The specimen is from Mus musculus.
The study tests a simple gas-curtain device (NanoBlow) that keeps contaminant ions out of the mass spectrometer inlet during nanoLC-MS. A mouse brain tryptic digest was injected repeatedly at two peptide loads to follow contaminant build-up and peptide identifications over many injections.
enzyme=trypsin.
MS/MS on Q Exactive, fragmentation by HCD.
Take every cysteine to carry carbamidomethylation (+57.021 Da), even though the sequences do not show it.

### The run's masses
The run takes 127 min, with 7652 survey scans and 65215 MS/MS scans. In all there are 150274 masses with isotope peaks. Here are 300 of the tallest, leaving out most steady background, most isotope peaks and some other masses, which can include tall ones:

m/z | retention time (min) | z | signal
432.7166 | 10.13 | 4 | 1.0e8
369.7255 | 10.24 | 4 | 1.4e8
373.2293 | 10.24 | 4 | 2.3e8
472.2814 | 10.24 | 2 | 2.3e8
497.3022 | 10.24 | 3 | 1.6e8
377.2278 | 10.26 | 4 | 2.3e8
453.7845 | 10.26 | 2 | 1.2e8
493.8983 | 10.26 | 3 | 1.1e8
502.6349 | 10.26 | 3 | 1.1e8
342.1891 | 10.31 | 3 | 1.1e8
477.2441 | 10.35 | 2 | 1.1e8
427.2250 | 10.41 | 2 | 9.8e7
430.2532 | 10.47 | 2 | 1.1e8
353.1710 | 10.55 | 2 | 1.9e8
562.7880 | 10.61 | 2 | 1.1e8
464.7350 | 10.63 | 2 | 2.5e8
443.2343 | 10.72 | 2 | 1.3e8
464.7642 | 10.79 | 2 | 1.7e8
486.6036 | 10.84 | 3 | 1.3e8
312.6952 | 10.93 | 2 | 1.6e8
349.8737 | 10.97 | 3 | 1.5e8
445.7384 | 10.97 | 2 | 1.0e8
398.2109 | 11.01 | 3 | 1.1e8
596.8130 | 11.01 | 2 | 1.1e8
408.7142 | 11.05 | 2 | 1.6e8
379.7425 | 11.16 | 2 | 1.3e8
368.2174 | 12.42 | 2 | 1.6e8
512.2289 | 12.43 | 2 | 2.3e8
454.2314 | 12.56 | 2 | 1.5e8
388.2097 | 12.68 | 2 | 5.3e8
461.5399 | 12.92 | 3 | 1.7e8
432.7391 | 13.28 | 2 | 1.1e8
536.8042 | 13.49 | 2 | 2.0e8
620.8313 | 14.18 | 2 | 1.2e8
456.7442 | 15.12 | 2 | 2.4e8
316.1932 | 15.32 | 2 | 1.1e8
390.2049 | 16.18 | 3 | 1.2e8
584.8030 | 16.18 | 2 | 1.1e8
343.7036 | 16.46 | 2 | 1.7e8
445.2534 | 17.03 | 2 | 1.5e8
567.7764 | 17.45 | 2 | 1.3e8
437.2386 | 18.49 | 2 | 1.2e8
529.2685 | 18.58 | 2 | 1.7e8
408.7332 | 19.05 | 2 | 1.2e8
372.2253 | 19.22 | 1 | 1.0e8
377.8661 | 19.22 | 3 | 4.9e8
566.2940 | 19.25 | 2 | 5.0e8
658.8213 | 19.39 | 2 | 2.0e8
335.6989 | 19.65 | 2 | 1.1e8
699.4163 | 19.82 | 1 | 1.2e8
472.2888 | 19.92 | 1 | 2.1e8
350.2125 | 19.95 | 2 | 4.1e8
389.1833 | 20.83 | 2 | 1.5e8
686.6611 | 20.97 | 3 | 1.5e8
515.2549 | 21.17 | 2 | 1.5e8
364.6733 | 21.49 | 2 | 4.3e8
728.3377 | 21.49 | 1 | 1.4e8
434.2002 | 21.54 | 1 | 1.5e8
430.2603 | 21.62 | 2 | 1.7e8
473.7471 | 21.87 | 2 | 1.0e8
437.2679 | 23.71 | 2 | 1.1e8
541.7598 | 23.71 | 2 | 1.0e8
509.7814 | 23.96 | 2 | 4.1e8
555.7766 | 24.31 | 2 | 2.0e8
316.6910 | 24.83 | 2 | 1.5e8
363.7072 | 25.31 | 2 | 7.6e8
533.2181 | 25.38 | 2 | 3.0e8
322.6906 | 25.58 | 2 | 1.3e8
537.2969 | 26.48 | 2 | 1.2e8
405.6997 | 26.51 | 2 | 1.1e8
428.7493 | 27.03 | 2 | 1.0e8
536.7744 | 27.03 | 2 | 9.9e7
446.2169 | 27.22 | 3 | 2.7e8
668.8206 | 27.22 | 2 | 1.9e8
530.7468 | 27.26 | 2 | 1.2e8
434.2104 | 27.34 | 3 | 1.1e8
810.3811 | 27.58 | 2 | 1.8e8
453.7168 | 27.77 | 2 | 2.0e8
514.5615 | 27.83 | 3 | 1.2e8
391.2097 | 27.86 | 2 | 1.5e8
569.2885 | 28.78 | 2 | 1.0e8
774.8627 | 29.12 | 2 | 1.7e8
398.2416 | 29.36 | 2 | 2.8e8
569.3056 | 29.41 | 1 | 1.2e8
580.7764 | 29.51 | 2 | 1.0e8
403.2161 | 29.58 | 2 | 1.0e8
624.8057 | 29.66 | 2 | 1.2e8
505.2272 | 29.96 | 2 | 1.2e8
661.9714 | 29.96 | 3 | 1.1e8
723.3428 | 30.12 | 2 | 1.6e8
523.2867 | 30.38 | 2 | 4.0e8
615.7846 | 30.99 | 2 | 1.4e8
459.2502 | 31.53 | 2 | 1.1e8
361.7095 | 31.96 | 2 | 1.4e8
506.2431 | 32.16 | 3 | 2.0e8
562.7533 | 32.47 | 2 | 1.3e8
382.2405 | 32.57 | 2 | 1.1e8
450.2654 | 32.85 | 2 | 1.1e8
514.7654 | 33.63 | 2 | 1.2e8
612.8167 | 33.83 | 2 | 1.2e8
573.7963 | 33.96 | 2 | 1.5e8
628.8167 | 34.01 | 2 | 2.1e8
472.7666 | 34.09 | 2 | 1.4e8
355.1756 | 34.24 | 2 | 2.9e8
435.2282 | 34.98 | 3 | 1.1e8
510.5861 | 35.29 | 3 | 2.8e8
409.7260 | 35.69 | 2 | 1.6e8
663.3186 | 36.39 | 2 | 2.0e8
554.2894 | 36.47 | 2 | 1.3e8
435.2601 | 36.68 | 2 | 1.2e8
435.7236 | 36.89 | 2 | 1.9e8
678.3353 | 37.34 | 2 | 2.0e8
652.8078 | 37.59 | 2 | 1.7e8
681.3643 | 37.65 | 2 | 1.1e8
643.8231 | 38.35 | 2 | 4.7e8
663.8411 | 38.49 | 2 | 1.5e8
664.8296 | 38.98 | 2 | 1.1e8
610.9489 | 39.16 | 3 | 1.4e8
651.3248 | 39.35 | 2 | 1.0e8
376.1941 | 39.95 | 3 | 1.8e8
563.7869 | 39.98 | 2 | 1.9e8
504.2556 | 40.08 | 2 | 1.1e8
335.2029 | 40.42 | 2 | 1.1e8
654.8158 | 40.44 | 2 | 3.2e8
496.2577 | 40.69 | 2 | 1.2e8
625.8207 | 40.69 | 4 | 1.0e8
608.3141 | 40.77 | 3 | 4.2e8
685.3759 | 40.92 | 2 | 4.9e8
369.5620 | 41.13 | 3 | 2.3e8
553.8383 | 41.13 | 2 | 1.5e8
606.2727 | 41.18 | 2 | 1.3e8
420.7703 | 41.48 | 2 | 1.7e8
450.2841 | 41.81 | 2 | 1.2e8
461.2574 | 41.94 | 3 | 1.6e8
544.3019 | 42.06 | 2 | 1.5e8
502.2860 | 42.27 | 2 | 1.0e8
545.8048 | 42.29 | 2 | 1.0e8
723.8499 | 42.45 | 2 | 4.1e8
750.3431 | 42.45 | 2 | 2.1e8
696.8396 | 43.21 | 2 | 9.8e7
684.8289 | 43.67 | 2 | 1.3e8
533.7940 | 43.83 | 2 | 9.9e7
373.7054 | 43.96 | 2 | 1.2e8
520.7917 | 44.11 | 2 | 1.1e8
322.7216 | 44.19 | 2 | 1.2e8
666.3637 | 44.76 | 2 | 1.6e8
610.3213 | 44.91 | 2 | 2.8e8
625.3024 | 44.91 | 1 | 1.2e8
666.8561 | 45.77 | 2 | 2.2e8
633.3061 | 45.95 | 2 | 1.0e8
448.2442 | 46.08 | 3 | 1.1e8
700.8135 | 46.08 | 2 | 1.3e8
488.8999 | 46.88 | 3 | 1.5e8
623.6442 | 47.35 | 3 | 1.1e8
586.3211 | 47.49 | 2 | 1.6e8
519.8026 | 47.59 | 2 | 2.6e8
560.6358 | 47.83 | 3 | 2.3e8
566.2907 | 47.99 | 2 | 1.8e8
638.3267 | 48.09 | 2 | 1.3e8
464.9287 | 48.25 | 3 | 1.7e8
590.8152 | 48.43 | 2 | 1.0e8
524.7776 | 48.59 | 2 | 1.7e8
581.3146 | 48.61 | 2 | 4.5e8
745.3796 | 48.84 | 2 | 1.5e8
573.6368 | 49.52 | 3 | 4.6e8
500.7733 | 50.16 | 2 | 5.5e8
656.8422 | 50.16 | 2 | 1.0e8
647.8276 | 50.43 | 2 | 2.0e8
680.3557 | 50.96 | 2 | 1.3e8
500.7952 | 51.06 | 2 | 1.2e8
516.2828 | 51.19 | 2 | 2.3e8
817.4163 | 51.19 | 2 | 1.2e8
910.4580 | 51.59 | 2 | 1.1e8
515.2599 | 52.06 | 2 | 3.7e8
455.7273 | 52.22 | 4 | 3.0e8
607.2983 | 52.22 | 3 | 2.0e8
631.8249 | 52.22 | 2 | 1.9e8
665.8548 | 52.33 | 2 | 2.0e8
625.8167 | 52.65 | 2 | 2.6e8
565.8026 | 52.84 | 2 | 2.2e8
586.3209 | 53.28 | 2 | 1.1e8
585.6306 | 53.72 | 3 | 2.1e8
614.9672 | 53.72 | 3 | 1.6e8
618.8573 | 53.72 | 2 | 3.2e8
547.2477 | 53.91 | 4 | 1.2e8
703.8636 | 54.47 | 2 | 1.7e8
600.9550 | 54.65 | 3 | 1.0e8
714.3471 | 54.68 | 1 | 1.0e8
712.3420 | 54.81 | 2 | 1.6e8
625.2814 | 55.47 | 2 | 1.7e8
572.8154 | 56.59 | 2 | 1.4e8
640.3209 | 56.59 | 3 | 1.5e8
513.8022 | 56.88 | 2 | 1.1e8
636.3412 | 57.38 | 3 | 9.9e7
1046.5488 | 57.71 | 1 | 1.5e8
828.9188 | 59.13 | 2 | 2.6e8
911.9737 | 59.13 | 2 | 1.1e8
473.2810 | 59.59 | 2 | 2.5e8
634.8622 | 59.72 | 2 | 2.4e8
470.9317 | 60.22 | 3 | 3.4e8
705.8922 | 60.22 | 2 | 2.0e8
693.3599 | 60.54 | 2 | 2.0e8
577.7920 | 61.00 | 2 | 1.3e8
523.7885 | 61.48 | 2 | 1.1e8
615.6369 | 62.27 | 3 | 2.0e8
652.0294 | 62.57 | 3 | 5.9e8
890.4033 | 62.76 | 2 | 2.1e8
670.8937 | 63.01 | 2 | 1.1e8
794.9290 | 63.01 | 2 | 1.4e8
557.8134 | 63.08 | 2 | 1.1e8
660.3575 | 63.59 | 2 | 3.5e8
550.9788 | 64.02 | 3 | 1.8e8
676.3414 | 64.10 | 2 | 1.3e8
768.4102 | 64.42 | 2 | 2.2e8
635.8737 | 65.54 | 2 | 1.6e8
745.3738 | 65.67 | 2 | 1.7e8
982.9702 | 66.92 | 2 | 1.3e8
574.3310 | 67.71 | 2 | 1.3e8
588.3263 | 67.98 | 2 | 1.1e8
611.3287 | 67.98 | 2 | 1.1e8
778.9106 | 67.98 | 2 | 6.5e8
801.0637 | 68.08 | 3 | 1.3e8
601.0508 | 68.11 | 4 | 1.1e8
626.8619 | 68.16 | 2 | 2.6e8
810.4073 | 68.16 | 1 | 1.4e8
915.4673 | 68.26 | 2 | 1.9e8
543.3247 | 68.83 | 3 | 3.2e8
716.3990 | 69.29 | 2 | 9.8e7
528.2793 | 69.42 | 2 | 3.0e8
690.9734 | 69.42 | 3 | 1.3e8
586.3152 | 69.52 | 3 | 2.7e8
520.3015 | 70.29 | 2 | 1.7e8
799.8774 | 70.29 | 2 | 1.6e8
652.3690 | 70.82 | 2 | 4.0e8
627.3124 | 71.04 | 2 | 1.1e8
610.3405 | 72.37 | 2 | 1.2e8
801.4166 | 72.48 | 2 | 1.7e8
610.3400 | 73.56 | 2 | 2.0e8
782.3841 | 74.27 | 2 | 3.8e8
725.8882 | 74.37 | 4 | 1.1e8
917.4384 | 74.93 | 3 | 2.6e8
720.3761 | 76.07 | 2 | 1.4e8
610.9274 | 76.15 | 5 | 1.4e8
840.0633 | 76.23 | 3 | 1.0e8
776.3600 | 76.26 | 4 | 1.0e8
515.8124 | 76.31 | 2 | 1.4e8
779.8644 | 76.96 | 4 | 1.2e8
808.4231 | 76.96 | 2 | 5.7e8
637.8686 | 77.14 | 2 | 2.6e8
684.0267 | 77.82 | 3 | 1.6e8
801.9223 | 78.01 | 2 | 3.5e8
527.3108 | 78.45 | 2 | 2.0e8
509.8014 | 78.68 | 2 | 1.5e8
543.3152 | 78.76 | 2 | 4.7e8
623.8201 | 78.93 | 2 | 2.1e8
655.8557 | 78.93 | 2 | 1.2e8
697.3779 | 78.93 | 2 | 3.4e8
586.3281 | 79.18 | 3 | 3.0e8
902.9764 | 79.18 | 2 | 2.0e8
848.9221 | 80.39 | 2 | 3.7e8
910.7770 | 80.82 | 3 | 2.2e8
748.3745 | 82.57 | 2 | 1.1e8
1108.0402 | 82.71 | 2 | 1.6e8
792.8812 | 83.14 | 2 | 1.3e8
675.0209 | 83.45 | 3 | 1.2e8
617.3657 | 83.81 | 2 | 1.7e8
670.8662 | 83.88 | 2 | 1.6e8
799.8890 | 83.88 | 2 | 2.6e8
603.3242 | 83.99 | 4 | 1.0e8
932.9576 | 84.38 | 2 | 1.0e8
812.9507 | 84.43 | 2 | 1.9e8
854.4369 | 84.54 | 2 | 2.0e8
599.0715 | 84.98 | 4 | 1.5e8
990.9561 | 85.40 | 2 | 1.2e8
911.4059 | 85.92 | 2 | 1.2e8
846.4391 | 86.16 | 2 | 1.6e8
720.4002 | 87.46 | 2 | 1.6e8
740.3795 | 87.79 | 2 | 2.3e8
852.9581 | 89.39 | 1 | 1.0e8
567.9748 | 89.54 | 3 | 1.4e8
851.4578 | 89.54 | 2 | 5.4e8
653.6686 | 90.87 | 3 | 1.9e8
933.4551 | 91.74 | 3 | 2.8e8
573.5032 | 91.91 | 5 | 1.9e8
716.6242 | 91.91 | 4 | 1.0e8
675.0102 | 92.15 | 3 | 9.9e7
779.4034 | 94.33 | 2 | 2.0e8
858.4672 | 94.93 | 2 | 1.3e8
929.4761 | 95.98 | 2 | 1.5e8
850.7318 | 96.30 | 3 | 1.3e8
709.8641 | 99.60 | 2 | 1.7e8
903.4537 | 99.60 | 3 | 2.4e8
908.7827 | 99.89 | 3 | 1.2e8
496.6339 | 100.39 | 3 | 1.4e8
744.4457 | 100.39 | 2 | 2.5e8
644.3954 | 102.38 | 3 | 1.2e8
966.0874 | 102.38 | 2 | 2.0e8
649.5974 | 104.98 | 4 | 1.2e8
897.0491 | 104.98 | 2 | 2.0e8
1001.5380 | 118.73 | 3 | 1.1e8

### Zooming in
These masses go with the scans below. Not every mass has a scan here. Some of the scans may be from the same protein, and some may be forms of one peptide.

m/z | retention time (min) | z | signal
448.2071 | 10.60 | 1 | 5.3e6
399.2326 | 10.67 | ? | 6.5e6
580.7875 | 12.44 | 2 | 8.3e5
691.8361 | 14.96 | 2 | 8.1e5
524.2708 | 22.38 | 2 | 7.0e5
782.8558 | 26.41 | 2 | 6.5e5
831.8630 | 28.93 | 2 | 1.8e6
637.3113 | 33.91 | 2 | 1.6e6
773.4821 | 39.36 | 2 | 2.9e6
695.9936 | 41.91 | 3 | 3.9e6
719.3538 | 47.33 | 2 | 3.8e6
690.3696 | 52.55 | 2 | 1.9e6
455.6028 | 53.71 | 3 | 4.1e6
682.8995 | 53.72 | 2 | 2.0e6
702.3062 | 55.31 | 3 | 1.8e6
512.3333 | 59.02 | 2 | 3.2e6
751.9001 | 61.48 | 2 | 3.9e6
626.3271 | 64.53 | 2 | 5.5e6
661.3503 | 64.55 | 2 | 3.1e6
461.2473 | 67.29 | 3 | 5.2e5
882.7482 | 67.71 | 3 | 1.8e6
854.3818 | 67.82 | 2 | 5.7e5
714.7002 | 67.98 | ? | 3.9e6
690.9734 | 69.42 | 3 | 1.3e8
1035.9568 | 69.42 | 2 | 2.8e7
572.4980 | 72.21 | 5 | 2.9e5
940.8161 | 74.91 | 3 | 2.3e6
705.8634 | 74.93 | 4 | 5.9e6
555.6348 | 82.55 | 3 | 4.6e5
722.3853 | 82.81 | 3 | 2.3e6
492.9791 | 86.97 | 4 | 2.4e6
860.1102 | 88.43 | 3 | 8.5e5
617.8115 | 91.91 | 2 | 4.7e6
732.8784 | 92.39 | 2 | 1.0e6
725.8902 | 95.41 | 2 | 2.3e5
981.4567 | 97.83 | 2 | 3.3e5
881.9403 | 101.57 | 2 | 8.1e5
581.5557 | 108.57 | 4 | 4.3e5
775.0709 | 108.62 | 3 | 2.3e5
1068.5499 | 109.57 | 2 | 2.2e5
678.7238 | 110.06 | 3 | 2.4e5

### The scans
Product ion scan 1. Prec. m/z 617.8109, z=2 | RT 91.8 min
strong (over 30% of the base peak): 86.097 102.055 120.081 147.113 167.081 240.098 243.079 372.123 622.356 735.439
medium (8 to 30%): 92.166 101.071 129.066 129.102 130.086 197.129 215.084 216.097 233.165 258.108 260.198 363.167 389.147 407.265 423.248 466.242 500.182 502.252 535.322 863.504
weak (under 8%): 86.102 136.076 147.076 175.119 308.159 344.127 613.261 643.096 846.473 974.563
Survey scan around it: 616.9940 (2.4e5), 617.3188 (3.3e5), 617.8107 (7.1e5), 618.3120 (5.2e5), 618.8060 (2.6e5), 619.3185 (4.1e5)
Annotation:
  147.113 y1 +K
  260.198 y2 +L
  407.265 y3 +F
  535.322 y4 +Q
  622.356 y5 +S
  735.439 y6 +I
  863.504 y7 +Q
  243.079 b2 +[-17.0265]-QM
  372.123 b3 +E
  500.182 b4 +Q
  613.261 b5 +I
  129.102 y1-H2O
  130.086 y1-NH3
  846.473 y7-NH3
  423.248 y7-H2O²⁺
  215.084 a2
  344.127 a3
  216.097 int SQ
  240.098 int EQ-H2O
  258.108 int EQ
  363.167 int SQF
  389.147 int MEQ
  86.097 L/I immonium
  101.071 Q immonium
  102.055 E immonium
  120.081 F immonium
Interpretation: [-17.0265]-QMEQISQFLK [confident, 99%]

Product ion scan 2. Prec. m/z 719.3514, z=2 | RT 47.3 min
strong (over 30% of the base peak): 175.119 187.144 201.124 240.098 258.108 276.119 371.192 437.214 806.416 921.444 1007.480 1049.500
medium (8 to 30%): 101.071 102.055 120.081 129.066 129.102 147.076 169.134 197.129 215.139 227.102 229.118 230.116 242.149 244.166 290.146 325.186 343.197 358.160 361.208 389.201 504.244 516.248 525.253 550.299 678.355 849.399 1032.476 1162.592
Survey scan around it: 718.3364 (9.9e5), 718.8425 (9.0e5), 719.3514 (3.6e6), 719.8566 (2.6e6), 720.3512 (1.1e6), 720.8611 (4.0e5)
Annotation:
  175.119 y1 +R
  290.146 y2 +D
  437.214 y3 +F
  550.299 y4 +L
  678.355 y5 +Q
  806.416 y6 +Q
  921.444 y7 +D
  1049.500 y8 +Q
  525.253 y8²⁺
  1162.592 y9 +I
  276.119 b3 +SST
  389.201 b4 +I
  1032.476 y8-NH3
  516.248 y8-H2O²⁺
  258.108 b3-H2O
  371.192 b4-H2O
  147.076 a2
  361.208 a4
  187.144 int TI-CO
  197.129 int TI-H2O
  215.139 int TI
  242.149 int IQ
  325.186 int TIQ-H2O
  343.197 int TIQ
  504.244 int QLFD
  101.071 Q immonium
  120.081 F immonium
Interpretation: SSTIQDQQLFDR [confident, 99%]

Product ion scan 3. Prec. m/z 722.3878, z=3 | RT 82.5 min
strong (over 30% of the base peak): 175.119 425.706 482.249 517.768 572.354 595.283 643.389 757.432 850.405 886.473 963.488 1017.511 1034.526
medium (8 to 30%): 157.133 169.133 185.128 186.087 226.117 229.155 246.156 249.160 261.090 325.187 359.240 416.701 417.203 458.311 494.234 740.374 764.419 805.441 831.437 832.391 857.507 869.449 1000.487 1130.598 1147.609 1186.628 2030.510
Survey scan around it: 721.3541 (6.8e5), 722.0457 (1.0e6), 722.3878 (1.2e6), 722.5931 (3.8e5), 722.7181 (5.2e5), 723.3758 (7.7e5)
Annotation:
  175.119 y1 +R
  226.117 b4²⁺
  850.405 b8
  425.706 b8²⁺
  963.488 b9 +L
  482.249 b9²⁺
  832.391 b8-H2O
  416.701 b8-H2O²⁺
  417.203 b8-H2O²⁺ 13C
Interpretation: EHALAQAELLKRQEELER selected as M+2 [possible, 55%]

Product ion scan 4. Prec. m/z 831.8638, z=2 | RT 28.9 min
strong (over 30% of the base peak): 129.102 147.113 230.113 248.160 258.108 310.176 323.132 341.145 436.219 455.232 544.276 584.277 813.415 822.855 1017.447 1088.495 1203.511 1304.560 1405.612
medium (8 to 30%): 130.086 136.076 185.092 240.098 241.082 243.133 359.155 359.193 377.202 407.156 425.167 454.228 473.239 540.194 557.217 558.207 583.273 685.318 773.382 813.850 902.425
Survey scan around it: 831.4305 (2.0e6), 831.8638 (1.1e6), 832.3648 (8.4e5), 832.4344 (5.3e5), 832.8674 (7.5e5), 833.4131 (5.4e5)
Annotation:
  147.113 y1 +K
  310.176 y2 +Y
  473.239 y3 +Y
  544.276 y4 +A
  773.382 y6 +TQ
  902.425 y7 +E
  1017.447 y8 +D
  1088.495 y9 +A
  1203.511 y10 +D
  1304.560 y11 +T
  1405.612 y12 +T
  258.108 b2 +QE
  359.155 b3 +T
  129.102 y1-H2O
  130.086 y1-NH3
  455.232 y3-H2O
  240.098 b2-H2O
  241.082 b2-NH3
  341.145 b3-H2O
  557.217 b5-H2O
  558.207 b5-NH3
  230.113 a2
  822.855 p-H2O²⁺
  136.076 Y immonium
Interpretation: QETTDADETQAYYK [confident, 99%]

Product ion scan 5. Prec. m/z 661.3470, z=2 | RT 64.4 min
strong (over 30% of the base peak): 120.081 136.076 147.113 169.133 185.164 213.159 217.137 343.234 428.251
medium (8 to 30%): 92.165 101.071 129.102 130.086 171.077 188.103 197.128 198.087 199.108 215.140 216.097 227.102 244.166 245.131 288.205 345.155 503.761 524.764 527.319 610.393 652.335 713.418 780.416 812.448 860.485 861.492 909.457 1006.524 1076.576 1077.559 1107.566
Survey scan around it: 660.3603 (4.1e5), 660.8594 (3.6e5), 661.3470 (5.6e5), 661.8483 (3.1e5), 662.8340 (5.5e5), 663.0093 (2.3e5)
Annotation:
  147.113 y1 +K
  343.234 y3 +PV
  610.393 y6 +PAV
  812.448 y8 +SD
  216.097 b2 +QS
  129.102 y1-H2O
  130.086 y1-NH3
  198.087 b2-H2O
  345.155 b3-H2O
  101.071 a1
  188.103 a2
  652.335 p-H2O²⁺
  120.081 F immonium
Interpretation: QSFFSDPAVPVK [probable, 90%]
Probably mixed in: IMNTFSVVPSPK, 2+, precursor 660.36. Ions: y2 244.166, b2 245.131, y4 428.251, y5 527.319, y7 713.418, y8 860.485

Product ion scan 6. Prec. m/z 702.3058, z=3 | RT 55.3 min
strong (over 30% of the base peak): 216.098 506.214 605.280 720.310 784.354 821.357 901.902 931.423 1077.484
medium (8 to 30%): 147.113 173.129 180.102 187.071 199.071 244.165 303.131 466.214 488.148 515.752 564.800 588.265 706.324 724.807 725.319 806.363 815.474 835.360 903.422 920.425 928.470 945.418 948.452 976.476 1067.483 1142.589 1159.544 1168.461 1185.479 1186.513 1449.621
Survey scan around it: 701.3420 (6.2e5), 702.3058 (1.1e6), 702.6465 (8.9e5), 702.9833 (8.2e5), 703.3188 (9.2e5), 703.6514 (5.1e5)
Annotation:
  506.214 y4
  605.280 y5 +V
  720.310 y6 +D
  821.357 y7 +T
  920.425 y8 +V
  1067.483 y9 +F
  724.807 y12²⁺ +HDE
  901.902 y15²⁺ +PAW
  945.418 y16²⁺ +S
  216.098 b2 +TN
  303.131 b3 +S
  1185.479 b10
  588.265 y5-NH3
  199.071 b2-NH3
  1168.461 b10-NH3
Interpretation: TNSPAWHDEFVTDVCNGR [confident, 99%]

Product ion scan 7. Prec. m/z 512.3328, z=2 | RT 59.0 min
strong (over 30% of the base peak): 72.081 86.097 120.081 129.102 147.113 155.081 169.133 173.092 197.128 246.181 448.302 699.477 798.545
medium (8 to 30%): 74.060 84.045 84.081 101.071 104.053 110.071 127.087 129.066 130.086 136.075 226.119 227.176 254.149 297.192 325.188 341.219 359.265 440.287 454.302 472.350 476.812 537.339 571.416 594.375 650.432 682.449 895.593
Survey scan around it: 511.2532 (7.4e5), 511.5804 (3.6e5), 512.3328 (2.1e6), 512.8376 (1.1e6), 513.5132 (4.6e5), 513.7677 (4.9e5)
Annotation:
  147.113 y1 +K
  246.181 y2 +V
  359.265 y3 +I
  472.350 y4 +L
  571.416 y5 +V
  699.477 y6 +Q
  798.545 y7 +V
  895.593 y8 +P
  448.302 y8²⁺
  476.812 y9²⁺ +G
  129.066 b2 +AG
  226.119 b3 +P
  325.188 b4 +V
  129.102 y1-H2O
  130.086 y1-NH3
  682.449 y6-NH3
  101.071 a2
  297.192 a4
  127.087 int GP-CO
  155.081 int GP
  169.133 int PV-CO
  197.128 int PV
  227.176 int LI
  254.149 int GPV
  341.219 int QVL
  440.287 int VQVL
  454.302 int QVLI
  537.339 int PVQVL
  72.081 V immonium
  84.045 Q-NH3 immonium
  84.081 K-NH3 immonium
  86.097 L/I immonium
Interpretation: AGPVQVLIVK [confident, 99%]

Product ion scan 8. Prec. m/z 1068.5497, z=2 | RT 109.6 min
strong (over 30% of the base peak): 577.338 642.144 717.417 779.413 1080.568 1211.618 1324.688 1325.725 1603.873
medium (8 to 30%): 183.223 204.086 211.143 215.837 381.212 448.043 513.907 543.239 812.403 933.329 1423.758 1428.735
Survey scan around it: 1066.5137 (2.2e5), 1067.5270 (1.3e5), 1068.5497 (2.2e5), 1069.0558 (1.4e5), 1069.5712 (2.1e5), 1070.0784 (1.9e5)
Annotation:
  381.212 y3 +FSK
  577.338 y5 +PV
  779.413 y7 +AM
  1080.568 y10 +TTV
  1211.618 y11 +M
  1324.688 y12 +L
  1423.758 y13 +V
  543.239 b5
  812.403 b8 +GLV
  1428.735 b14
Interpretation: LADDQGLVLMTTVAMPVFSK [probable, 90%]

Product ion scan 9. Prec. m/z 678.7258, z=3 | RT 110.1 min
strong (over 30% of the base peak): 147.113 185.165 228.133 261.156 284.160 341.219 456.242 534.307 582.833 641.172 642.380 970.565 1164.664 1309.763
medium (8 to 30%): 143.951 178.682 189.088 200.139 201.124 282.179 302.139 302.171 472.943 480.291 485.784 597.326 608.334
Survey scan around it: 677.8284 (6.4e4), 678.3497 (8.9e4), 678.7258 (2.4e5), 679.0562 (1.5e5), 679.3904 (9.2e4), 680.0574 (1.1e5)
Annotation:
  147.113 y1 +K
  261.156 y2 +N
  970.565 y9
  485.784 y9²⁺
  534.307 y10²⁺ +P
  1164.664 y11 +P
  582.833 y11²⁺
  189.088 b2 +ST
  302.171 b3 +I
  642.380 b6 +INL
  284.160 b3-H2O
  200.139 int IN-CO
  228.133 int IN
  341.219 int IIN
  456.242 int NLLD
  597.326 int PEVSAL
Interpretation: STIINLLDPPPEVSALINK [probable, 90%]

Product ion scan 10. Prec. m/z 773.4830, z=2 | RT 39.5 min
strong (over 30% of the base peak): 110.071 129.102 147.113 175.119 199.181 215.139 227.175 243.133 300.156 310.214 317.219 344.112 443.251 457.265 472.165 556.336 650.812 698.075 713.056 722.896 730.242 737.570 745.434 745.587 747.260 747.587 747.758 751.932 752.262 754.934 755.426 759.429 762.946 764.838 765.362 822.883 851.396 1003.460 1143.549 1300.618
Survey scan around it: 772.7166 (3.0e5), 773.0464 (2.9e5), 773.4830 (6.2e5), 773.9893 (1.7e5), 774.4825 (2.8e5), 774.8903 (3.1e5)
Annotation: none made
Interpretation: no reliable match

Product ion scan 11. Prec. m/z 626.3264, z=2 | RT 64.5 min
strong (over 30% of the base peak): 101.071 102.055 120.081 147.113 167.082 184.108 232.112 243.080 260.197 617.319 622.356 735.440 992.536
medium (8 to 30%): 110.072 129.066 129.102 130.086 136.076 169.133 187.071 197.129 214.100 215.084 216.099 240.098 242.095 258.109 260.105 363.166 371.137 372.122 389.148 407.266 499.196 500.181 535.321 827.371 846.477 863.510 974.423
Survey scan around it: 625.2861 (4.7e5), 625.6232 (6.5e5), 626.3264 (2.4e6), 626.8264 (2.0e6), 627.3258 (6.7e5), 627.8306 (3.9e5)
Against scan 1, the neutral mass is about 17.03 Da heavier. Recurring here: scan 1's y1, y2, y3, y4, y5 and y6. Moved by the same mass: that scan's b2 to 260.105, b3 to 389.148.
Annotation:
  147.113 y1 +K
  260.197 y2 +L
  407.266 y3 +F
  535.321 y4 +Q
  622.356 y5 +S
  735.440 y6 +I
  992.536 y8 +EQ
  260.105 b2 +QM
  389.148 b3 +E
  129.102 y1-H2O
  130.086 y1-NH3
  846.477 y7-NH3
  242.095 b2-H2O
  243.080 b2-NH3
  371.137 b3-H2O
  372.122 b3-NH3
  499.196 b4-H2O
  500.181 b4-NH3
  827.371 b7-H2O
  101.071 a1
  232.112 a2
  617.319 p-H2O²⁺
  216.099 int SQ
  240.098 int EQ-H2O
  258.109 int EQ
  363.166 int SQF
  102.055 E immonium
  120.081 F immonium
Interpretation: QMEQISQFLK [confident, 99%]

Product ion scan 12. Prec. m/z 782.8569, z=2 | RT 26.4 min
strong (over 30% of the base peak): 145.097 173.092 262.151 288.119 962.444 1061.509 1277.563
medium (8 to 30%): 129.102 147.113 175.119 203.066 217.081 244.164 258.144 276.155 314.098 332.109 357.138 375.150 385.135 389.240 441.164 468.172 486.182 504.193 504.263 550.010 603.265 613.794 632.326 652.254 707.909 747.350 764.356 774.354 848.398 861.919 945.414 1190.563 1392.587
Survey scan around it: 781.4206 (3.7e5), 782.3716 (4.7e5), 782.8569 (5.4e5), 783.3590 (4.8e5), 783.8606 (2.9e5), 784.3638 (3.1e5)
Annotation:
  147.113 y1 +K
  276.155 y2 +E
  389.240 y3 +I
  504.263 y4 +D
  632.326 y5 +Q
  747.350 y6 +D
  848.398 y7 +T
  962.444 y8 +N
  1061.509 y9 +V
  1190.563 y10 +E
  173.092 b2 +TA
  288.119 b3 +D
  375.150 b4 +S
  504.193 b5 +E
  603.265 b6 +V
  129.102 y1-H2O
  258.144 y2-H2O
  945.414 y8-NH3
  357.138 b4-H2O
  486.182 b5-H2O
  145.097 a2
  203.066 int DS
  217.081 int SE
  314.098 int DSE-H2O
  332.109 int DSE
Interpretation: TADSEVNTDQDIEK [confident, 99%]

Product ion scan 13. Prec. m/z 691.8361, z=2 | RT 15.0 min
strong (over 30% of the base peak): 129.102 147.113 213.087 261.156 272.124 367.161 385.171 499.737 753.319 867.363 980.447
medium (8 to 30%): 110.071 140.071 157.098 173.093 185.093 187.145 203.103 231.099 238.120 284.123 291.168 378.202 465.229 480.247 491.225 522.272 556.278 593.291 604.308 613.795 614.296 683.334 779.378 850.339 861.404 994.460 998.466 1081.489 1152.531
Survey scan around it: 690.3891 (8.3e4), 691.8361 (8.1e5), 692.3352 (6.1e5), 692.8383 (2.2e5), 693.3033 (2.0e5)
Annotation:
  147.113 y1 +K
  261.156 y2 +N
  604.308 y5 +SQQ
  861.404 y7 +EQ
  998.466 y8 +H
  499.737 y8²⁺
  556.278 y9²⁺ +L
  613.795 y10²⁺ +D
  157.098 b2 +GV
  272.124 b3 +D
  522.272 b5 +LH
  779.378 b7 +EQ
  994.460 b9 +SQ
  980.447 y8-H2O
  491.225 y8-NH3²⁺
  129.102 a2
  110.071 H immonium
  614.296 y10²⁺ 13C
Interpretation: GVDLHEQSQQNK [confident, 99%]

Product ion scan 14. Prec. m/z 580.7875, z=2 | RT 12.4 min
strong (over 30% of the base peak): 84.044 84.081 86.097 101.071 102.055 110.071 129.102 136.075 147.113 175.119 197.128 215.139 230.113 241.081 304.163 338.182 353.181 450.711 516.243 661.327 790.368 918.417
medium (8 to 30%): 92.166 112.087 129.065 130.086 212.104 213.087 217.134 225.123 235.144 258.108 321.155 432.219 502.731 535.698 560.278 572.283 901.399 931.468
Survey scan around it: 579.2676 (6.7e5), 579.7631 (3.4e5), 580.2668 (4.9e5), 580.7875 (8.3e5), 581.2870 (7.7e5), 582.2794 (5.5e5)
Annotation:
  175.119 y1 +R
  304.163 y2 +E
  432.219 y3 +Q
  560.278 y4 +Q
  661.327 y5 +T
  790.368 y6 +E
  918.417 y7 +Q
  901.399 y7-NH3
  450.711 y7-H2O²⁺
  225.123 b2-H2O
  353.181 b3-H2O
  102.055 a1
  215.139 a2
  212.104 int TQ-H2O
  230.113 int TQ
  258.108 int QE
  84.044 E-H2O immonium
  86.097 L/I immonium
  101.071 Q immonium
  112.087 R-NH3 immonium
Interpretation: ELQETQQER [confident, 99%]

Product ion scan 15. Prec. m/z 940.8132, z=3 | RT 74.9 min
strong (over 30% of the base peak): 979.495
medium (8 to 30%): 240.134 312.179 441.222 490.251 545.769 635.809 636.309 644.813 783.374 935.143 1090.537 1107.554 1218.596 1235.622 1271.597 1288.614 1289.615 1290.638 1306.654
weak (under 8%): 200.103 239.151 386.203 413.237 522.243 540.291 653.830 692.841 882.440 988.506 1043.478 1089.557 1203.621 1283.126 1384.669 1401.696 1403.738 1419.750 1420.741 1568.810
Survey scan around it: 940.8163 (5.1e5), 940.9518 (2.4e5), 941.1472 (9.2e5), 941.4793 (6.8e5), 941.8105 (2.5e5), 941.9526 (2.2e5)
Annotation:
  312.179 y2 +HR
  441.222 y3 +E
  540.291 y4 +V
  783.374 y6 +NE
  882.440 y7 +V
  979.495 y8 +P
  490.251 y8²⁺
  1107.554 y9 +Q
  1235.622 y10 +Q
  1306.654 y11 +A
  653.830 y11²⁺
  1419.750 y12 +I
  386.203 b3 +QKE
  1288.614 b11
  644.813 b11²⁺
  1401.696 b12 +L
  1089.557 y9-H2O
  1090.537 y9-NH3
  545.769 y9-NH3²⁺
  1218.596 y10-NH3
  1289.615 y11-NH3
  239.151 b2-H2O
  240.134 b2-NH3
  1043.478 b9-NH3
  522.243 b9-NH3²⁺
  1271.597 b11-NH3
  635.809 b11-H2O²⁺
  1384.669 b12-NH3
  692.841 b12-NH3²⁺
  1568.810 b14-NH3
  935.143 p-NH3³⁺
  200.103 int AQ
  413.237 int AIDL
  636.309 b11-H2O²⁺ 13C
  1420.741 y12 13C
Interpretation: QKEVNENFAIDLIAQQPVNEVEHR [confident, 99%]

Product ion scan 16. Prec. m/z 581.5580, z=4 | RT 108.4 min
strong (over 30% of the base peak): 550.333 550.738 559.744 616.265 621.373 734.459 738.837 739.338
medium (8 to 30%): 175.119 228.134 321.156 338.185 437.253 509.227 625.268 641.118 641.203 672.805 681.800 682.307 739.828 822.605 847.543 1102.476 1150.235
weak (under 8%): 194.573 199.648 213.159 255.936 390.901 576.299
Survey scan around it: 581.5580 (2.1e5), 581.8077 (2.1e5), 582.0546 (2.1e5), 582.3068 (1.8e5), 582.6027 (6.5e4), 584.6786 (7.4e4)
Annotation:
  175.119 y1 +R
  338.185 y2 +Y
  437.253 y3 +V
  550.333 y4 +L
  621.373 y5 +A
  734.459 y6 +L
  847.543 y7 +I
  509.227 b10²⁺
  559.744 b11²⁺ +T
  625.268 b12²⁺ +M
  681.800 b13²⁺ +L
  738.837 b14²⁺ +N
  321.156 y2-NH3
  550.738 b11-H2O²⁺
  616.265 b12-H2O²⁺
  672.805 b13-H2O²⁺
  213.159 int LV
  228.134 int LN
  682.307 b13²⁺ 13C
  739.338 b14²⁺ 13C
Interpretation: TSGHDHPDVATMLNILALVYR [confident, 99%]

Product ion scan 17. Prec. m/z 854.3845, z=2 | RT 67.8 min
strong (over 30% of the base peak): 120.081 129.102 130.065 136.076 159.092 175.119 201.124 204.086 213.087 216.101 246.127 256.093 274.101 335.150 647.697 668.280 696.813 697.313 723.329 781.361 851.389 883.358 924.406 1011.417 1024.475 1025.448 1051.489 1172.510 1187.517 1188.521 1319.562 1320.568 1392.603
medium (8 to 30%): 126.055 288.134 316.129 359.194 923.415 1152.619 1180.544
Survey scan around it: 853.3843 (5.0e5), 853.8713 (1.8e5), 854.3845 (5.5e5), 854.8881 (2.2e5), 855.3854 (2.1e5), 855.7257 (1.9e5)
Annotation:
  175.119 y1 +R
  335.150 y2 +C
  668.280 y5 +AFD
  781.361 y6 +I
  1051.489 y9 +NGV
  1180.544 y10 +E
  1392.603 y12 +PD
  696.813 y12²⁺
  316.129 b2 +WE
  288.134 a2
  120.081 F immonium
  159.092 W immonium
  697.313 y12²⁺ 13C
Interpretation: WEPDENGVIAFDCR [confident, 99%]

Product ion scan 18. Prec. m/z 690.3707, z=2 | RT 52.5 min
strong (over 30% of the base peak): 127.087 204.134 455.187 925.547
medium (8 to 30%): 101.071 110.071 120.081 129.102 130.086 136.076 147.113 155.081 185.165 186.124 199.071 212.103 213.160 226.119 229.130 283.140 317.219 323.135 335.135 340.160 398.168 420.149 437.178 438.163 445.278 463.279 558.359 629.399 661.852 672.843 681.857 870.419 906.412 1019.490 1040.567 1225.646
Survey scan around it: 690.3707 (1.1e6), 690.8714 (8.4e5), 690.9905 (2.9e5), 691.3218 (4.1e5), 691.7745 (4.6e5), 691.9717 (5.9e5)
Annotation:
  147.113 y1 +K
  204.134 y2 +G
  317.219 y3 +L
  445.278 y5 +GA
  558.359 y6 +L
  629.399 y7 +A
  925.547 y10 +PQA
  463.279 y10²⁺
  1040.567 y11 +D
  1225.646 y13 +GQ
  661.852 y14²⁺ +P
  155.081 b2 +GP
  212.103 b3 +G
  340.160 b4 +Q
  455.187 b5 +D
  129.102 y1-H2O
  130.086 y1-NH3
  186.124 y2-H2O
  323.135 b4-NH3
  437.178 b5-H2O
  438.163 b5-NH3
  127.087 a2
  681.857 p-NH3²⁺
  226.119 int PQ
  283.140 int PGQ
  398.168 int PGQD
  101.071 Q immonium
Interpretation: GPGQDPQAALGALGK [confident, 99%]

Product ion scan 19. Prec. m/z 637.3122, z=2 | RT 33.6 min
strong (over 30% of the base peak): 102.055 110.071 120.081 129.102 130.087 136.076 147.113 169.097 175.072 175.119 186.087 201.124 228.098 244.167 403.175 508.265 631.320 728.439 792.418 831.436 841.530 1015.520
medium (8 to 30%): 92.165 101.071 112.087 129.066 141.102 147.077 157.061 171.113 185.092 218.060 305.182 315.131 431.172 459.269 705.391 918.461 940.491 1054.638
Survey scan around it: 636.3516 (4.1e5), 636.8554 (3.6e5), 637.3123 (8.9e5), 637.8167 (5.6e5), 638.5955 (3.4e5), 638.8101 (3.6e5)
Annotation:
  175.119 y1 +R
  459.269 y4 +IGN
  631.320 y6 +GD
  831.436 y8 +SL
  918.461 y9 +S
  1015.520 y10 +P
  508.265 y10²⁺
  112.087 R-NH3 immonium
Interpretation: SGNPSSLGDIGNR [confident, 99%]

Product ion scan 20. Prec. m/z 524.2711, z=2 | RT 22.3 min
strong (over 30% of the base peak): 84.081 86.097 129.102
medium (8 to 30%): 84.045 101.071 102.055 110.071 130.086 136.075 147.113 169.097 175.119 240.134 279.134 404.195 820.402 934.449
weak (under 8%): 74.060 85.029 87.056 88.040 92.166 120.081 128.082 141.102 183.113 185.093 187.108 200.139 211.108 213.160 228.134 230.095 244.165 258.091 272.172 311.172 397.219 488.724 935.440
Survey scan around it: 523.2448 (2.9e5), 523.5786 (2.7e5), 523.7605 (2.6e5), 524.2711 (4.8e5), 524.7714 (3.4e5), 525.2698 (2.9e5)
Annotation:
  147.113 y1 +K
  820.402 y7
  934.449 y8 +N
  228.134 b2 +IN
  129.102 y1-H2O
  130.086 y1-NH3
  211.108 b2-NH3
  200.139 a2
  74.060 T immonium
  84.045 E-H2O immonium
  84.081 K-NH3 immonium
  86.097 L/I immonium
  87.056 N immonium
  102.055 E immonium
Interpretation: INENSITEK [probable, 90%]

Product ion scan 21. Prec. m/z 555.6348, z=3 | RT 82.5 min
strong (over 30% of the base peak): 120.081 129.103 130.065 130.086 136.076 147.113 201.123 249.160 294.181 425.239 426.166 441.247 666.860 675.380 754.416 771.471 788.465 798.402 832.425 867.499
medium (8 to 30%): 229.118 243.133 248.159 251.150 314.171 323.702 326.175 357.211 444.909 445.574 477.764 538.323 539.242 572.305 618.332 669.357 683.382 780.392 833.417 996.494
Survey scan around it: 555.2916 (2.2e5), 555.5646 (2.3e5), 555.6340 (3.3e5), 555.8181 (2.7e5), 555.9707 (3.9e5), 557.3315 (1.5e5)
Annotation:
  147.113 y1 +K
  294.181 y2 +F
  441.247 y3 +F
  683.382 y5 +EL
  754.416 y6 +A
  867.499 y7 +I
  572.305 b6
  669.357 b7 +P
  798.402 b8 +E
  129.103 y1-H2O
  130.086 y1-NH3
  326.175 b7-H2O²⁺
  780.392 b8-H2O
  314.171 int EIA
  120.081 F immonium
Interpretation: AGSLKDPEIAELFFK [confident, 99%]

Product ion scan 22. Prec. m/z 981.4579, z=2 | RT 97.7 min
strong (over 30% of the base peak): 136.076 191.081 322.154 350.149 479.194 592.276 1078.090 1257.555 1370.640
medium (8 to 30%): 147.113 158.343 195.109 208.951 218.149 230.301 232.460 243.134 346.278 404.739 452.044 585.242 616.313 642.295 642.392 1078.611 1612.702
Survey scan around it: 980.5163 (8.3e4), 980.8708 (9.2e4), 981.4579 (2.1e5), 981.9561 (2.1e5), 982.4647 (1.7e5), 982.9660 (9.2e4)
Annotation:
  147.113 y1 +K
  218.149 y2 +A
  1257.555 y10
  1370.640 y11 +I
  350.149 b2 +YW
  479.194 b3 +E
  592.276 b4 +L
  322.154 a2
  243.134 int EL
  136.076 Y immonium
Interpretation: YWELIYEDCMDLIAK [probable, 90%]

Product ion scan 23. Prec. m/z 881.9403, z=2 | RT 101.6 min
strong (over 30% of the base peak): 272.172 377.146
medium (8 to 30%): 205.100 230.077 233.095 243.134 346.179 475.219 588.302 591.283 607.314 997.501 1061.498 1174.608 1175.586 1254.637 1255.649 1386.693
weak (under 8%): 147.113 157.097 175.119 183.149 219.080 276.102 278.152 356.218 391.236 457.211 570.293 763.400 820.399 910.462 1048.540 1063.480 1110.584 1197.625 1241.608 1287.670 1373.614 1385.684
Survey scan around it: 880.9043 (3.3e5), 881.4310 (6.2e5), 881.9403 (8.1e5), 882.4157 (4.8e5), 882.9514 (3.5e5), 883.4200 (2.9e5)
Annotation:
  175.119 y1 +R
  272.172 y2 +P
  591.283 y5 +GFD
  1061.498 y9
  1287.670 y11 +LI
  233.095 b2 +TM
  346.179 b3 +L
  475.219 b4 +E
  588.302 b5 +L
  457.211 b4-H2O
  570.293 b5-H2O
  205.100 a2
  243.134 int LE
  356.218 int LEL
Interpretation: TMLELINQLDGFDPR selected as M+1 [probable, 90%]

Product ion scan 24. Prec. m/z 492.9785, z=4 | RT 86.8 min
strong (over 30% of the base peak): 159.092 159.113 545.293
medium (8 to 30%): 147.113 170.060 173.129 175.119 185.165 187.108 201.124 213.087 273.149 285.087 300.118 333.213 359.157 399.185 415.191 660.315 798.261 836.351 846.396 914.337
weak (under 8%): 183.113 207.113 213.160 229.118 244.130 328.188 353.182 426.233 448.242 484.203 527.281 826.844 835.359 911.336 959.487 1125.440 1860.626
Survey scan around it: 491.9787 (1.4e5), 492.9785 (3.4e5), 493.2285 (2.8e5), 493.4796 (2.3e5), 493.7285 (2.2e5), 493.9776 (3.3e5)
Annotation:
  147.113 y1 +K
  333.213 y3 +SV
  448.242 y4 +D
  545.293 y5 +P
  273.149 y5²⁺
  660.315 y6 +D
  846.396 y7 +W
  959.487 y8 +I
  835.359 y15²⁺
  201.124 b2 +IS
  798.261 b8
  911.336 b9 +L
  527.281 y5-H2O
  415.191 y7-NH3²⁺
  826.844 y15-NH3²⁺
  183.113 b2-H2O
  426.233 b5-H2O
  173.129 a2
  159.113 int SV-CO
  185.165 int LV-CO
  187.108 int SV
  213.087 int DP
  213.160 int LV
  244.130 int SVG
  300.118 int PDS
  359.157 int VGSD
  399.185 int PDSV
  159.092 W immonium
Interpretation: ISVGSDADLVIWDPDSVK + an iron(III) ion in place of three protons (+52.911 Da) (site open) [probable, 90%]

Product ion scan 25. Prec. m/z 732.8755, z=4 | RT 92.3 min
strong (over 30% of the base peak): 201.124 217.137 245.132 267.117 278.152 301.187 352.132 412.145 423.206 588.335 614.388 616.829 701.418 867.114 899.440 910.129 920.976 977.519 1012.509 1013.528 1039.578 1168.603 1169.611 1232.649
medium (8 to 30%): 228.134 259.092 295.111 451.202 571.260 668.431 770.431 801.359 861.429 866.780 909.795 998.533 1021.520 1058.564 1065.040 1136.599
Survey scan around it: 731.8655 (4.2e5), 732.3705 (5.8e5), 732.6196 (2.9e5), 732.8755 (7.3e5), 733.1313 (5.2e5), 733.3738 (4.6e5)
Annotation:
  770.431 y6
  998.533 y8 +DL
  1232.649 y10 +PH
  616.829 y10²⁺
  1021.520 y17²⁺
  1065.040 y18²⁺ +S
  866.780 y22³⁺
  909.795 y23³⁺ +E
  201.124 b2 +SL
  1012.509 y17-H2O²⁺
  867.114 y22³⁺ 13C
  910.129 y23³⁺ 13C
Interpretation: SLEELNLSHNNLMSLPHDLFTPLHR selected as M+1 [possible, 45%]; or SLEELN[+0.9840]LSHNNLMSLPHDLFTPLHR [unlikely, 35%]
Either deamidation, or the instrument picked a heavier isotope.

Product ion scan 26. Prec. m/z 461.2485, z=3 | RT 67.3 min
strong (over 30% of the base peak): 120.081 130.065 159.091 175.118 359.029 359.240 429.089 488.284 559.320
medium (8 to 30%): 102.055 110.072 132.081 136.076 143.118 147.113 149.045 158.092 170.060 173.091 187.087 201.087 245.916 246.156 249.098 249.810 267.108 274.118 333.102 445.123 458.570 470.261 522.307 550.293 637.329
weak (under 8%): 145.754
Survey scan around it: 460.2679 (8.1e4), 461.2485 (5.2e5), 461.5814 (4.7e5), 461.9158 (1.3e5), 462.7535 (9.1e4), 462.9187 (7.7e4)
Annotation:
  175.118 y1 +R
  246.156 y2 +A
  359.240 y3 +L
  488.284 y4 +E
  559.320 y5 +A
  267.108 b2 +EH
  550.293 b5 +LGL
  637.329 b6 +S
  158.092 y1-NH3
  249.098 b2-H2O
  102.055 a1
  522.307 a5
  173.091 int AE-CO
  201.087 int AE
  274.118 int SW
  110.072 H immonium
  159.091 W immonium
Interpretation: EHLGLSWAELAR [confident, 99%]

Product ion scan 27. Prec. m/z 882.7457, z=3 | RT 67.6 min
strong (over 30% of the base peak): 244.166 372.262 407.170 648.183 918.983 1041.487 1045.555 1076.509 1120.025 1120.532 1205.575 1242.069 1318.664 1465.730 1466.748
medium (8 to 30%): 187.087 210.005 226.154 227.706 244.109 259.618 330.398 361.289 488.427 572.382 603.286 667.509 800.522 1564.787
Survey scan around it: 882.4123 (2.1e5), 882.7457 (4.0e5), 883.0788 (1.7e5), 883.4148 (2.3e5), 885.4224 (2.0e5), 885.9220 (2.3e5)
Annotation:
  244.166 y2 +PK
  372.262 y3 +K
  572.382 y5 +SI
  1045.555 y9
  1205.575 y10 +C
  603.286 y10²⁺
  1318.664 y11 +I
  1465.730 y12 +F
  1564.787 y13 +V
  1076.509 y19²⁺
  1120.025 y20²⁺ +S
  407.170 b3 +YGW
  226.154 y2-H2O
  244.109 int GW
  1120.532 y20²⁺ 13C
Interpretation: YGWSADESGQVFICSQEESIKPK selected as M+1 [likely, 70%]; or YGWSADESGQ[+0.9840]VFICSQEESIKPK [unlikely, 15%]
Either deamidation, or the instrument picked a heavier isotope.

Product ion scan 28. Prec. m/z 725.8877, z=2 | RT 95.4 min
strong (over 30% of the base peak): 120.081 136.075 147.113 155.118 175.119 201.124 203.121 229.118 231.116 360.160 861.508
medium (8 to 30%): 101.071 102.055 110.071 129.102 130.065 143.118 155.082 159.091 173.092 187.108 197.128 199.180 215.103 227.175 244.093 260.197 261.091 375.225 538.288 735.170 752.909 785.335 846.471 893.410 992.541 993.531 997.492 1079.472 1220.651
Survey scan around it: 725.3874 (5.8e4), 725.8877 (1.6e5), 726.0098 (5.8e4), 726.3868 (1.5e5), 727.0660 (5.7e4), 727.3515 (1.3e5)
Annotation:
  147.113 y1 +K
  260.197 y2 +L
  375.225 y3 +D
  538.288 y4 +Y
  861.508 y7 +PLI
  992.541 y8 +M
  1220.651 y10 +EV
  231.116 b2 +VM
  360.160 b3 +E
  129.102 y1-H2O
  203.121 a2
  102.055 E immonium
  136.075 Y immonium
Interpretation: VMEVMPLIYDLK [confident, 99%]

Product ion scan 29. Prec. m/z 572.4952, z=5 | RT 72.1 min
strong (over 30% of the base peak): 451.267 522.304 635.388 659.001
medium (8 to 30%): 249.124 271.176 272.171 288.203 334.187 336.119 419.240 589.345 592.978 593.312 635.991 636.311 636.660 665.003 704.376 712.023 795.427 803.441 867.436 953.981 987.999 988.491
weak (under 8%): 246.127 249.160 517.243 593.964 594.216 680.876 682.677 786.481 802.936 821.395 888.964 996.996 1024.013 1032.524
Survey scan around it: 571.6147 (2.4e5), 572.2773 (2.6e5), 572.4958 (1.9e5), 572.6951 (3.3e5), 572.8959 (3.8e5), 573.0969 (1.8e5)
Annotation:
  288.203 y2 +IR
  451.267 y3 +Y
  522.304 y4 +A
  635.388 y5 +I
  334.187 b3 +PVH
  680.876 b12²⁺
  802.936 b14²⁺ +LM
  888.964 b16²⁺ +GD
  592.978 b16³⁺
  635.991 b17³⁺ +E
  996.996 b18²⁺ +S
  665.003 b18³⁺
  1032.524 b19²⁺ +A
  271.176 y2-NH3
  987.999 b18-H2O²⁺
  988.491 b18-NH3²⁺
  1024.013 b19-NH3²⁺
  593.312 b16³⁺ 13C
  803.441 b14²⁺ 13C
Interpretation: PVHTTILNPHIHLMGDESACIAYIR [probable, 90%]

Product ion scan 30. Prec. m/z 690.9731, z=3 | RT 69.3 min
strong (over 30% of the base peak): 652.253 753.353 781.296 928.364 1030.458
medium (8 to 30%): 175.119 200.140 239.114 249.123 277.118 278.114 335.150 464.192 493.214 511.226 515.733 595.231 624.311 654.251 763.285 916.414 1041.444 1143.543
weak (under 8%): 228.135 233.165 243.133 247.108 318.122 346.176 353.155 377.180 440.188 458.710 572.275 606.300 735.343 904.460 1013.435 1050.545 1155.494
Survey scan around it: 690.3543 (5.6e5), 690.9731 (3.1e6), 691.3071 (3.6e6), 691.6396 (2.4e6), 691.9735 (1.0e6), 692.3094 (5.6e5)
Annotation:
  175.119 y1 +R
  335.150 y2 +C
  464.192 y3 +E
  595.231 y4 +M
  652.253 y5 +G
  781.296 y6 +E
  928.364 y7 +F
  1041.444 y8 +I
  1155.494 y9 +N
  239.114 b2 +TH
  353.155 b3 +N
  440.188 b4 +S
  511.226 b5 +A
  624.311 b6 +L
  753.353 b7 +E
  377.180 b7²⁺
  916.414 b8 +Y
  458.710 b8²⁺
  1030.458 b9 +N
  515.733 b9²⁺
  1143.543 b10 +I
  572.275 b10²⁺
  318.122 y2-NH3
  763.285 y6-H2O
  493.214 b5-H2O
  247.108 b5-H2O²⁺
  606.300 b6-H2O
  735.343 b7-H2O
  1013.435 b9-NH3
  200.140 int NI-CO
  228.135 int NI
  243.133 int LE
  249.123 int FE-CO
  277.118 int FE
  278.114 int YN
Interpretation: THNSALEYNIFEGMECR [confident, 99%]

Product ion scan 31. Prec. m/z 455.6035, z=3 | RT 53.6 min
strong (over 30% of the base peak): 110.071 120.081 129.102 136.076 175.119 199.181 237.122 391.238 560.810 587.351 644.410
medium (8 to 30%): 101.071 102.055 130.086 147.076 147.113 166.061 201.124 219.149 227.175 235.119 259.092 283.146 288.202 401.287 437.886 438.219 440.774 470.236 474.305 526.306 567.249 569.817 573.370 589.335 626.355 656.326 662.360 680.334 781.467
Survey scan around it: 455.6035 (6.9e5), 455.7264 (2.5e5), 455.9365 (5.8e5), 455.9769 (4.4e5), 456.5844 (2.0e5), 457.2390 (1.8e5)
Annotation:
  175.119 y1 +R
  474.305 y4 +VTV
  573.370 y5 +V
  644.410 y6 +A
  781.467 y7 +H
  391.238 y7²⁺
  440.774 y8²⁺ +V
  569.817 y10²⁺ +EE
  626.355 y11²⁺ +I
  227.175 b2 +LI
  560.810 y10-H2O²⁺
  199.181 a2
  201.124 int VT
  259.092 int EE
  102.055 E immonium
  110.071 H immonium
Interpretation: LIEEVHAVVTVR [confident, 99%]

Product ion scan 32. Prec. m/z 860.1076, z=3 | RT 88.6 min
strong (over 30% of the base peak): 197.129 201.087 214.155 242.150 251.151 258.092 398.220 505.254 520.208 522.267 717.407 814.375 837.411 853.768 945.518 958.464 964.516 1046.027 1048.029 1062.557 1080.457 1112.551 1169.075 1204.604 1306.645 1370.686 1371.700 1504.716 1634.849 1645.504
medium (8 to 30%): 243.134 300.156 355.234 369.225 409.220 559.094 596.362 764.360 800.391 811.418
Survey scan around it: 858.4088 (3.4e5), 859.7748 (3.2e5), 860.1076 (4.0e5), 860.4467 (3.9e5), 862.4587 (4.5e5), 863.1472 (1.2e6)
Annotation:
  522.267 y4
  837.411 y7 +SEV
  1504.716 y13
  1169.075 y20²⁺
  242.150 b2 +QL
  355.234 b3 +L
  214.155 a2
Interpretation: QLLESFQ[+0.9840]VKPCPEAISEVFNNK [likely, 70%]; or QLLESFQVKPCPEAISEVFNNK selected as M+1 [unlikely, 15%]
Either deamidation, or the instrument picked a heavier isotope.

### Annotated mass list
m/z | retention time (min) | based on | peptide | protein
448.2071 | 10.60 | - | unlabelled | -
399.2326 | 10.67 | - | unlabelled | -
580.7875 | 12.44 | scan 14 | ELQETQQER | Vgf
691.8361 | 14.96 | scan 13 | GVDLHEQSQQNK | Rab5b
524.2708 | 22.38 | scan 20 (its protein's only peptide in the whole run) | INENSITEK | Scn1a (rests on one peptide)
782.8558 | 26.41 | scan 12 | TADSEVNTDQDIEK | Rnf214
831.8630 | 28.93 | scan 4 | QETTDADETQAYYK | Ermn
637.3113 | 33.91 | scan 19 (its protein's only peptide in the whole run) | SGNPSSLGDIGNR | Cacnb3 (rests on one peptide)
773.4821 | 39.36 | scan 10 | unlabelled | -
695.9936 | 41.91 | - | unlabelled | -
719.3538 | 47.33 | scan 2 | SSTIQDQQLFDR | Wasf1
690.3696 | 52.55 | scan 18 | GPGQDPQAALGALGK | Vars1
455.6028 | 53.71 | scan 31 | LIEEVHAVVTVR | Ap2s1
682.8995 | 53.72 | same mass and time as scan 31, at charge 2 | LIEEVHAVVTVR | Ap2s1
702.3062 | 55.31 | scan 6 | TNSPAWHDEFVTDVCNGR | Prkce
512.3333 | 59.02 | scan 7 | AGPVQVLIVK | Atl1
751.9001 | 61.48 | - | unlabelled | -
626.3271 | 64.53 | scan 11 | QMEQISQFLK | Tagln3
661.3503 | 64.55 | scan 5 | QSFFSDPAVPVK | Gabbr1
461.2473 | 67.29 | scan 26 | EHLGLSWAELAR | Ank1
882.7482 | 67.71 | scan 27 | YGWSADESGQVFICSQEESIKPK selected as M+1 (uncertain) | Eif3k
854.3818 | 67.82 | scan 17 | WEPDENGVIAFDCR | Cacna2d3
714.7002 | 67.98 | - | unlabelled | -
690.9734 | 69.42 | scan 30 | THNSALEYNIFEGMECR | Dpysl2
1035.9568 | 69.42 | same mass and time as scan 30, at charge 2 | THNSALEYNIFEGMECR | Dpysl2
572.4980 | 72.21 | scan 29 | PVHTTILNPHIHLMGDESACIAYIR | Camk2a
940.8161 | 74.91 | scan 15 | QKEVNENFAIDLIAQQPVNEVEHR | Ndufs6
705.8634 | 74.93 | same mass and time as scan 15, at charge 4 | QKEVNENFAIDLIAQQPVNEVEHR | Ndufs6
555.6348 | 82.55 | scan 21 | AGSLKDPEIAELFFK | Taok1
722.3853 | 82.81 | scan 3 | EHALAQAELLKRQEELER selected as M+2 (uncertain) | Scamp1, if the peptide is right
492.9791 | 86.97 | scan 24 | ISVGSDADLVIWDPDSVK, carrying an iron(III) ion in place of three protons (+52.911 Da) at an undetermined site | Dpysl2
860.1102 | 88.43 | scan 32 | QLLESFQ[+0.9840]VKPCPEAISEVFNNK (uncertain) | Cd9
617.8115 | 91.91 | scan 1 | [-17.0265]-QMEQISQFLK | Tagln3
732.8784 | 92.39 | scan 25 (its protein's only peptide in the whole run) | SLEELNLSHNNLMSLPHDLFTPLHR selected as M+1 (only a guess) | Lrrc4b, if the peptide is right (rests on one peptide)
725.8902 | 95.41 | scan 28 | VMEVMPLIYDLK | Pdpr
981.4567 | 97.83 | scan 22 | YWELIYEDCMDLIAK | Cs
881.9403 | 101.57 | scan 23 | TMLELINQLDGFDPR selected as M+1 | Psmc2
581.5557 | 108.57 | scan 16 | TSGHDHPDVATMLNILALVYR | Klc1 (or a close relative)
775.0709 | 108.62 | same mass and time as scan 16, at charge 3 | TSGHDHPDVATMLNILALVYR | Klc1 (or a close relative)
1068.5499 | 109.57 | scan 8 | LADDQGLVLMTTVAMPVFSK | Cacna2d3
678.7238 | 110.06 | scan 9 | STIINLLDPPPEVSALINK | Pi4ka

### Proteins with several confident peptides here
- Scans 8 and 17: 2 peptides of Voltage-dependent calcium channel subunit alpha-2/delta-3 (Cacna2d3, Q9Z1L5). These scans cover residues 229-242 and 467-486 of its 1091 residues.
- Scans 24 and 30: 2 peptides of Dihydropyrimidinase-related protein 2 (Dpysl2, O08553). These scans cover residues 401-418 and 424-440 of its 572 residues.